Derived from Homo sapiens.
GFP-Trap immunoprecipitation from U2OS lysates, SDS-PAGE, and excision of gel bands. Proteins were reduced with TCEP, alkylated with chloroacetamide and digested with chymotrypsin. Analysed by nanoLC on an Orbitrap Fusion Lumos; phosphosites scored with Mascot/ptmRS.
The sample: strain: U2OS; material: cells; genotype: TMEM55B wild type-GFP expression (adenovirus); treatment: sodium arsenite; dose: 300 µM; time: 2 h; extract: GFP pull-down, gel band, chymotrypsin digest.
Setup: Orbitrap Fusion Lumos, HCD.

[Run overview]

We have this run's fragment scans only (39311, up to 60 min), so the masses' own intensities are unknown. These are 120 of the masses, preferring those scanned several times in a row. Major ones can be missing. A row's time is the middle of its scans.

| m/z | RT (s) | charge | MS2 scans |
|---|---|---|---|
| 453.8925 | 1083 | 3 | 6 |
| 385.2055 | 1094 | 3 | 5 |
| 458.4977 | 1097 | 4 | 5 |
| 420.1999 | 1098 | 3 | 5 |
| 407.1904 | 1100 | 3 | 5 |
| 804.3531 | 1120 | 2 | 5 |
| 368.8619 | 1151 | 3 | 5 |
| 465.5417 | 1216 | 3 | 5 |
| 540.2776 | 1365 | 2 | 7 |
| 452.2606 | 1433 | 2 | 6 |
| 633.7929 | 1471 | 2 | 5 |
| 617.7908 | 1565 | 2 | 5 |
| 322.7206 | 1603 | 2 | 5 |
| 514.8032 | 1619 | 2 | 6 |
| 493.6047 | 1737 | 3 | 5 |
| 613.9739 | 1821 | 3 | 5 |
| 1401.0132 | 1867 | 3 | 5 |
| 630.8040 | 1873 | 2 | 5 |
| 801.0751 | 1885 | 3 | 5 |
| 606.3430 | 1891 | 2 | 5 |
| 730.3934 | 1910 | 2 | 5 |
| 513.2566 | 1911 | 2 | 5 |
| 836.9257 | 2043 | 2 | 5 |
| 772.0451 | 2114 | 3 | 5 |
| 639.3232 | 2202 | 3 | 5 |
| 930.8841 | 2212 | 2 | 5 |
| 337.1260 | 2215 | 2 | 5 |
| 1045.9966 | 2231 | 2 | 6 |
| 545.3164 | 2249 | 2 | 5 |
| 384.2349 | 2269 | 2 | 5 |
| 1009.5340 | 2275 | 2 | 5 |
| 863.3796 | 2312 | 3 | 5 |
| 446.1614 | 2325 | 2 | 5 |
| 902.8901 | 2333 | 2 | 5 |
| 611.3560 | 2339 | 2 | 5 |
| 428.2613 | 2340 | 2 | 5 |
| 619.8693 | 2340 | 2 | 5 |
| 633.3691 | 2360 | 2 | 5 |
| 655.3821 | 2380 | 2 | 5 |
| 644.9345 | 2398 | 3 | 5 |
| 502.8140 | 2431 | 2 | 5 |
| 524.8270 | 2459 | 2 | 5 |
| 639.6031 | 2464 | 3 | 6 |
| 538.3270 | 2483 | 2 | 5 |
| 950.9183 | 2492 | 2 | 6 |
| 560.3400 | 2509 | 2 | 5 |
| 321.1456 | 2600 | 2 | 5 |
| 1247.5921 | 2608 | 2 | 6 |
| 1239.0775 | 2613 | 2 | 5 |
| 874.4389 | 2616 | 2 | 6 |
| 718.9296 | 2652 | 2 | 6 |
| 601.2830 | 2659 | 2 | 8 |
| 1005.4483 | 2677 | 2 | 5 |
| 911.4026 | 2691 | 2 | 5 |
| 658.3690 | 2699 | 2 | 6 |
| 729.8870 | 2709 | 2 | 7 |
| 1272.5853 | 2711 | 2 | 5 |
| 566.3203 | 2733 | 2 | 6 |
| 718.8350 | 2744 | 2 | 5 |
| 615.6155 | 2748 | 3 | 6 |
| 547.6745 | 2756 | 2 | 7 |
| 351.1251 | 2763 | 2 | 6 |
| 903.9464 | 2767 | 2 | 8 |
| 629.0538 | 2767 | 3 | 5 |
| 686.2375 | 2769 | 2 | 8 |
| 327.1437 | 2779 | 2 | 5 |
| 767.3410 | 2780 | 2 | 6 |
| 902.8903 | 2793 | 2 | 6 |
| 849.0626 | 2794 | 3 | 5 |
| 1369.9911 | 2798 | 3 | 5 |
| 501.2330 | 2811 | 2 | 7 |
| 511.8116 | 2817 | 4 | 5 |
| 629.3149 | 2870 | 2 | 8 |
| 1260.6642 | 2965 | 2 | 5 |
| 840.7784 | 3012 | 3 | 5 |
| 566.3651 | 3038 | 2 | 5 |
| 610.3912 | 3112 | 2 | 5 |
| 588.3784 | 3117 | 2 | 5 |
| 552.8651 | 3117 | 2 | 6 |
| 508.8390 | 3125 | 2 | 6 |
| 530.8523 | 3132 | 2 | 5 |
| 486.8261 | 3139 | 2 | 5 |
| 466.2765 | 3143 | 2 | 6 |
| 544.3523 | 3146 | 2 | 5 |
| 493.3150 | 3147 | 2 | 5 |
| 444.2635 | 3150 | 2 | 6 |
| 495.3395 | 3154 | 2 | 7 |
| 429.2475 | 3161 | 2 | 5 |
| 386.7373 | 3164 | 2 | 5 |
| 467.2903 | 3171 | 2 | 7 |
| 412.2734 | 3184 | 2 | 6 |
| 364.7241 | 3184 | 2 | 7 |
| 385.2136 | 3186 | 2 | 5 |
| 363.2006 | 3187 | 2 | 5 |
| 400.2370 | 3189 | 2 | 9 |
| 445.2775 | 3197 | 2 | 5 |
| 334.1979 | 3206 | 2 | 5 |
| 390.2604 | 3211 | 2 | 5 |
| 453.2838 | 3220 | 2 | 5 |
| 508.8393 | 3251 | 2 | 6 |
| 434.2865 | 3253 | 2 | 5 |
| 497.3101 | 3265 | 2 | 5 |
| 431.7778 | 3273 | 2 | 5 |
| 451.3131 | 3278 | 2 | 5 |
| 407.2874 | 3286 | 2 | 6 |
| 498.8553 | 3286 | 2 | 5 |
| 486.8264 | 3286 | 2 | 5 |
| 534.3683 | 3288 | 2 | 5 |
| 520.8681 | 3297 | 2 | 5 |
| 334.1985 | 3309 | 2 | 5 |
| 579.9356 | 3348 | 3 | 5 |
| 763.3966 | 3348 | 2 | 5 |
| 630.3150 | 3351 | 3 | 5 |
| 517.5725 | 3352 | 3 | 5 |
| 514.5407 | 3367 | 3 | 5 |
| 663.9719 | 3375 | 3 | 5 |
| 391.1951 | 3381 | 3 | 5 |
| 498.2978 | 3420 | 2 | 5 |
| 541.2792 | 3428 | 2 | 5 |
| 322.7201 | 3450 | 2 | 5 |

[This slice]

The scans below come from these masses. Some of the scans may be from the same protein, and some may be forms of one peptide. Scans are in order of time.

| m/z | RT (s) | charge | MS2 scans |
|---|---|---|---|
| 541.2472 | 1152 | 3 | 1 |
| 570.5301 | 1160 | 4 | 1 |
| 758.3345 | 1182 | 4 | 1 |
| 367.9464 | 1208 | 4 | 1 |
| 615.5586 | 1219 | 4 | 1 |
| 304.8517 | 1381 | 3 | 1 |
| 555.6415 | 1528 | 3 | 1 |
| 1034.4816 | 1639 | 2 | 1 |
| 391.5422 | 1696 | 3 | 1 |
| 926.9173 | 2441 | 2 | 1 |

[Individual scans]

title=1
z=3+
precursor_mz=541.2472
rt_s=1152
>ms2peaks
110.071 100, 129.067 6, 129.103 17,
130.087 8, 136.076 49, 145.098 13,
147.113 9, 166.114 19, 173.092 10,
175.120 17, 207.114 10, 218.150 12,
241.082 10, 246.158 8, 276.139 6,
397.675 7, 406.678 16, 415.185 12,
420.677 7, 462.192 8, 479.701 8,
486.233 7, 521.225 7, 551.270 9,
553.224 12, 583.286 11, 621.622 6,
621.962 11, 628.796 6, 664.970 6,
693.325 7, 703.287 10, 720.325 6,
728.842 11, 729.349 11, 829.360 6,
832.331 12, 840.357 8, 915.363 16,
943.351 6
Peak assignments: y1+ 147.113 | y2+ 218.150 | b4+ 551.270 | b4++ 276.139 | b6+ 829.360 | b6++ 415.185 | b7++ 479.701 | b8++ 553.224 | y1-H2O+ 129.103 | y1-NH3+ 130.087 | immonium H 110.071 | immonium Y 136.076
Interpretation: HRQEYDEM[Oxidation]VAEAK
Estimated confidence: 99%
From: TBC1 domain family member 12 (TBC1D12, O60347)

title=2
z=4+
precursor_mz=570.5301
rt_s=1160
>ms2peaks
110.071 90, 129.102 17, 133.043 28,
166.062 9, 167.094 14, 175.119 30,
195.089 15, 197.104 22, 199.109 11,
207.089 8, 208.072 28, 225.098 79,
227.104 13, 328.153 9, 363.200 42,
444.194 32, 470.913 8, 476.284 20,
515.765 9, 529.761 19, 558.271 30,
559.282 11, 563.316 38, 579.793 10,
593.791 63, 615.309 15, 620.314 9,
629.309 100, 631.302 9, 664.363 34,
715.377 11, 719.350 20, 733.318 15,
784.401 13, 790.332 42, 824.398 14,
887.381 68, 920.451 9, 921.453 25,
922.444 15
Peak assignments: y1+ 175.119 | y3+ 363.200 | y4+ 476.284 | y5+ 563.316 | y6+ 664.363 | y7+ 824.398 | b6+ 784.401 | b7+ 921.453 | b8++ 529.761 | b9++ 558.271 | b10++ 593.791 | b11++ 629.309 | b13-H2O++ 719.350 | int HG-CO 167.094 | int HG 195.089 | int PT 199.109 | immonium H 110.071 | immonium C(cam) 133.043
Interpretation: LRQEQEHHGAAPTC[Carbamidomethyl]TSLSTR
Estimated confidence: 99%
From: Protein phosphatase Slingshot homolog 2 (SSH2, Q76I76)

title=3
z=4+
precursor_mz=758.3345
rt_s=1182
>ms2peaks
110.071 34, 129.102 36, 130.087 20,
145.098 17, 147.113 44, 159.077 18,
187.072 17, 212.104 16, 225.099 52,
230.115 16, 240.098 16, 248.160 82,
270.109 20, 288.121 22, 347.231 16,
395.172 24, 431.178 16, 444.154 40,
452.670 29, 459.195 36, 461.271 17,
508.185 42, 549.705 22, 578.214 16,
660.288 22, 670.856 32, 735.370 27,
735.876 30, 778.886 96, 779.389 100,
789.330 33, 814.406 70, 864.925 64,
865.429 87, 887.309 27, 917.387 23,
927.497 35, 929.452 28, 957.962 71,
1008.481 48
Peak assignments: y1+ 147.113 | y2+ 248.160 | y3+ 347.231 | y4+ 461.271 | y10+ 927.497 | y13++ 670.856 | y14++ 735.370 | y15++ 778.886 | y16++ 814.406 | y17++ 864.925 | y18++ 929.452 | y19++ 957.962 | y20++ 1008.481 | b2+ 225.099 | b7+ 887.309 | b7++ 444.154 | b8++ 508.185 | y1-H2O+ 129.102 | y1-NH3+ 130.087 | b4-H3PO4+ 431.178 | b6-H3PO4+ 660.288 | b7-H3PO4+ 789.330 | b7-H3PO4++ 395.172 | b8-H3PO4+ 917.387 | b8-H3PO4++ 459.195 | b9-H2O++ 549.705 | b10-H2O++ 578.214 | int TG 159.077 | int GE 187.072 | int PGG 212.104 | int TQ 230.115 | int TGE-H2O 270.109 | int TGE 288.121 | immonium H 110.071 | y14++ isotope 735.876 | y15++ isotope 779.389 | y17++ isotope 865.429
Interpretation: SHS[Phospho]HTQEQTGETASEEQRPGGPSANVTK
Estimated confidence: 60%
Other possibilities: SHSHT[Phospho]QEQTGETASEEQRPGGPSANVTK, probability 30%
Same sequence; the site is what is uncertain.
From: RNA polymerase II-associated protein 1 (RPAP1, Q9BWH6)

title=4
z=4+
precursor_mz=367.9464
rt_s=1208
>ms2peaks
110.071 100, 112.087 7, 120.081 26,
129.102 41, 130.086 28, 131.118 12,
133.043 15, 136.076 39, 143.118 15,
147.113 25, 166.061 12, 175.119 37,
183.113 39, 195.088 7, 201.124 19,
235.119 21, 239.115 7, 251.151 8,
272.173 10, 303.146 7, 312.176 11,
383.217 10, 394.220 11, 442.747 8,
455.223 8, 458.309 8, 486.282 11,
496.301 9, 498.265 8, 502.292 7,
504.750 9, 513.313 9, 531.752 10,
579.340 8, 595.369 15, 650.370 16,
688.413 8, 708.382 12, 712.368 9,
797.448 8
Peak assignments: y1+ 175.119 | y2+ 272.173 | y4+ 513.313 | y5+ 650.370 | y6++ 394.220 | y7++ 442.747 | y8-NH3++ 498.265 | a2+ 201.124 | immonium H 110.071 | immonium R-NH3 112.087
Interpretation: VEVEQPHHQLPR
Estimated confidence: 99%
From: Zinc finger CCHC domain-containing protein 14 (ZCCHC14, Q8WYQ9)

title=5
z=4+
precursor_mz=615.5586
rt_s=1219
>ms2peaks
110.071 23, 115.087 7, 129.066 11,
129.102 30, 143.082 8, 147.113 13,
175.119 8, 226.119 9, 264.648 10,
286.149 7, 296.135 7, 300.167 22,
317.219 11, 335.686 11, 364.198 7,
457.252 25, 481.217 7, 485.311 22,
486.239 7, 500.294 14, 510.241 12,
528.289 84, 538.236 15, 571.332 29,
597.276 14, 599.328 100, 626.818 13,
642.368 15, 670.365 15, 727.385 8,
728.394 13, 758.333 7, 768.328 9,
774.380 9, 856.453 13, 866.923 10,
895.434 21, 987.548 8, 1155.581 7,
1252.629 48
Peak assignments: y1+ 147.113 | y3+ 317.219 | y5+ 485.311 | y7+ 728.394 | y9+ 856.453 | y13+ 1155.581 | y14+ 1252.629 | y14++ 626.818 | y17++ 774.380 | y20++ 866.923 | y21++ 895.434 | b5+ 457.252 | b6+ 528.289 | b6++ 264.648 | b7+ 599.328 | b7++ 300.167 | b8+ 670.365 | b8++ 335.686 | b9+ 727.385 | b9++ 364.198 | y1-H2O+ 129.102 | a6+ 500.294 | a7+ 571.332 | a8+ 642.368 | int AA-CO 115.087 | int AG 129.066 | int AA 143.082 | int PAG 226.119 | int TGH 296.135 | immonium H 110.071
Interpretation: RASAAAAAGGGATGHPGGGQGAENPAGLK
Estimated confidence: 90%
From: Sperm-associated antigen 1 (SPAG1, Q07617)

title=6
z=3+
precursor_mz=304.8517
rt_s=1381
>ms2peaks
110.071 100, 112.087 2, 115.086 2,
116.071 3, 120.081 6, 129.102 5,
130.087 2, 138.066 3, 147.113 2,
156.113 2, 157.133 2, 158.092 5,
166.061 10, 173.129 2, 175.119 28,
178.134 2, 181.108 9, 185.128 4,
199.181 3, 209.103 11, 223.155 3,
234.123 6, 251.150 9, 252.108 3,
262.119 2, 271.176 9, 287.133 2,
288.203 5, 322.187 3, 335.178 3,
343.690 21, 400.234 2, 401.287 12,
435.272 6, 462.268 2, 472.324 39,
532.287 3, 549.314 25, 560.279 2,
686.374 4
Peak assignments: y1+ 175.119 | y2+ 288.203 | y3+ 435.272 | y4+ 549.314 | y5+ 686.374 | y5++ 343.690 | y6++ 400.234 | y1-NH3+ 158.092 | y2-NH3+ 271.176 | y4-NH3+ 532.287 | y5-NH3++ 335.178 | a2+ 199.181 | int IH-CO 223.155 | int NF-CO 234.123 | int IH 251.150 | int HN 252.108 | int NF 262.119 | immonium H 110.071 | immonium R-NH3 112.087 | immonium F 120.081
Interpretation: IIHNFIR
Estimated confidence: 99%
From: LanC-like protein 2 (LANCL2, Q9NS86)

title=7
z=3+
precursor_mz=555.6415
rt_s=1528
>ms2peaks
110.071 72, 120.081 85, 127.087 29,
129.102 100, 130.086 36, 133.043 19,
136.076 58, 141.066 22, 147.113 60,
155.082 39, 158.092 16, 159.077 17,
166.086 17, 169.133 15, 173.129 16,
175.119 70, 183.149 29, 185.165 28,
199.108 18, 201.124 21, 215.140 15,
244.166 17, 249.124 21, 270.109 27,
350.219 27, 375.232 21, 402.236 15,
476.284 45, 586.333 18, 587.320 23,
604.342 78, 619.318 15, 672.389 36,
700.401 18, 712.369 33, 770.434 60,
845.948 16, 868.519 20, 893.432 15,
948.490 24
Peak assignments: y1+ 175.119 | y3+ 375.232 | y4+ 476.284 | y5+ 604.342 | b3+ 350.219 | b8+ 948.490 | y1-NH3+ 158.092 | y5-H2O+ 586.333 | y5-NH3+ 587.320 | y6-NH3+ 700.401 | a2+ 185.165 | immonium H 110.071
Interpretation: VLHLQENNIQTISR
Estimated confidence: 90%
From: Leucine-rich repeat transmembrane protein FLRT2 (FLRT2, O43155)

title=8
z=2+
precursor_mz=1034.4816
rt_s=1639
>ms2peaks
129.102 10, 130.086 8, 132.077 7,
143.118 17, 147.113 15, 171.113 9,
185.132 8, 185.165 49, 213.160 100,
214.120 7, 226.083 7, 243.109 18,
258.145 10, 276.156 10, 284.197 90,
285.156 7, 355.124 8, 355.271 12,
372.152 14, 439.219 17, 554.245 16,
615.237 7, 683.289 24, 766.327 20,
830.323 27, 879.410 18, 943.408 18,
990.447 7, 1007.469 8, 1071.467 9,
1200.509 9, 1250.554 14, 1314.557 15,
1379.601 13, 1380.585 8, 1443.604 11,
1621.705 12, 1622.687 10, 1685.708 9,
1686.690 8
Peak assignments: y1+ 147.113 | y2+ 276.156 | y3+ 439.219 | y4+ 554.245 | y5+ 683.289 | y6+ 830.323 | y7+ 943.408 | y8+ 1071.467 | y9+ 1200.509 | y10+ 1314.557 | y11+ 1443.604 | y13+ 1685.708 | b2+ 213.160 | b3+ 284.197 | y1-H2O+ 129.102 | y1-NH3+ 130.086 | y2-H2O+ 258.145 | y6-CH4SO+ 766.327 | y7-CH4SO+ 879.410 | y8-CH4SO+ 1007.469 | y10-CH4SO+ 1250.554 | y11-CH4SO+ 1379.601 | y13-CH4SO+ 1621.705 | a2+ 185.165 | int AV-CO 143.118 | int AV 171.113 | int VN 214.120 | int NQ 243.109 | int AVN 285.156 | int NQE 372.152
Interpretation: VLAVNQENEQLM[Oxidation]EDYEK
Estimated confidence: 99%
From: Alpha-actinin-1 (ACTN1, P12814)

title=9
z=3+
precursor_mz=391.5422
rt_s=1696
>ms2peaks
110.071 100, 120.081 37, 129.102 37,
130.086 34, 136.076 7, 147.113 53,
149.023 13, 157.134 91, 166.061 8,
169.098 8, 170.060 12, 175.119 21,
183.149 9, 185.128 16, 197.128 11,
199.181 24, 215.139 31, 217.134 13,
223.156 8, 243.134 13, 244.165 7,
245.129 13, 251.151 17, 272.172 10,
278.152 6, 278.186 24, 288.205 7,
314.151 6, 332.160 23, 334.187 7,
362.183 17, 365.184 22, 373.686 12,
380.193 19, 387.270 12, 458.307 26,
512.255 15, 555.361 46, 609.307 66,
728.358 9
Peak assignments: y1+ 147.113 | y2+ 278.152 | y3+ 365.184 | y4+ 512.255 | y5+ 609.307 | y6++ 373.686 | b2+ 185.128 | y1-H2O+ 129.102 | y1-NH3+ 130.086 | y6-H2O+ 728.358 | a2+ 157.134 | int LE-CO 215.139 | int PF-CO 217.134 | int LH-CO 223.156 | int LE 243.134 | int PF 245.129 | int LH 251.151 | int PFS-H2O 314.151 | int PFS 332.160 | int ELH-H2O 362.183 | int ELH 380.193 | immonium H 110.071 | immonium F 120.081
Interpretation: ALELHPFSMK
Estimated confidence: 99%
From: Sperm-associated antigen 1 (SPAG1, Q07617)

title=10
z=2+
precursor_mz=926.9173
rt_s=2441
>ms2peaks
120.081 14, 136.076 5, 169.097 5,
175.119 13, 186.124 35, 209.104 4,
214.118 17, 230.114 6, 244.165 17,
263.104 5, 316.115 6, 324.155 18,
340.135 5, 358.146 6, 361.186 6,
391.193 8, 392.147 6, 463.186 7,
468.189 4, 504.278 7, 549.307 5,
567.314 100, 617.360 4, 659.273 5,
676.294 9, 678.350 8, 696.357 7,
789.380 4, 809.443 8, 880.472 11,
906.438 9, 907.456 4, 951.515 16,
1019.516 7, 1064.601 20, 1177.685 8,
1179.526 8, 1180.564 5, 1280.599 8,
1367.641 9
Peak assignments: y1+ 175.119 | y3+ 391.193 | y4+ 504.278 | y5+ 617.360 | y7+ 906.438 | y8+ 1019.516 | y10+ 1280.599 | y11+ 1367.641 | b3+ 358.146 | b3-H2O+ 340.135 | b4-H2O+ 468.189
Interpretation: C[Pyro-carbamidomethyl]LTQSTC[Carbamidomethyl]LC[Carbamidomethyl]ELLTDR
Estimated confidence: 70%
From: FHF complex subunit HOOK interacting protein 2A (FHIP2A, Q5W0V3), if the peptide is right

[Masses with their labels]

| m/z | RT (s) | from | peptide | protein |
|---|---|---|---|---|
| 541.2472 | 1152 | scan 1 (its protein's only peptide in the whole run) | HRQEYDEM[Oxidation]VAEAK | TBC1D12 (rests on one peptide) |
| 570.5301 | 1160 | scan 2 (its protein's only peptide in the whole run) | LRQEQEHHGAAPTC[Carbamidomethyl]TSLSTR | SSH2 (rests on one peptide) |
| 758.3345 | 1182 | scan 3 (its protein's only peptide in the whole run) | SHS[Phospho]HTQEQTGETASEEQRPGGPSANVTK (site uncertain) | RPAP1 (rests on one peptide) |
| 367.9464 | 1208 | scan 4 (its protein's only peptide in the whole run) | VEVEQPHHQLPR | ZCCHC14 (rests on one peptide) |
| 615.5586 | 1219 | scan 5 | RASAAAAAGGGATGHPGGGQGAENPAGLK | SPAG1 |
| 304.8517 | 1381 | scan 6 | IIHNFIR | LANCL2 |
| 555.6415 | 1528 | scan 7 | VLHLQENNIQTISR | FLRT2 |
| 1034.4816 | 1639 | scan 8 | VLAVNQENEQLM[Oxidation]EDYEK | ACTN1 |
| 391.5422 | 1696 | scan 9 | ALELHPFSMK | SPAG1 |
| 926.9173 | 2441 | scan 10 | C[Pyro-carbamidomethyl]LTQSTC[Carbamidomethyl]LC[Carbamidomethyl]ELLTDR (uncertain) | FHIP2A, if the peptide is right |

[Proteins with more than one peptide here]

- Scans 5 and 9: 2 peptides of Sperm-associated antigen 1 (SPAG1, Q07617). These scans cover residues 421-449 and 513-522 of its 926 residues.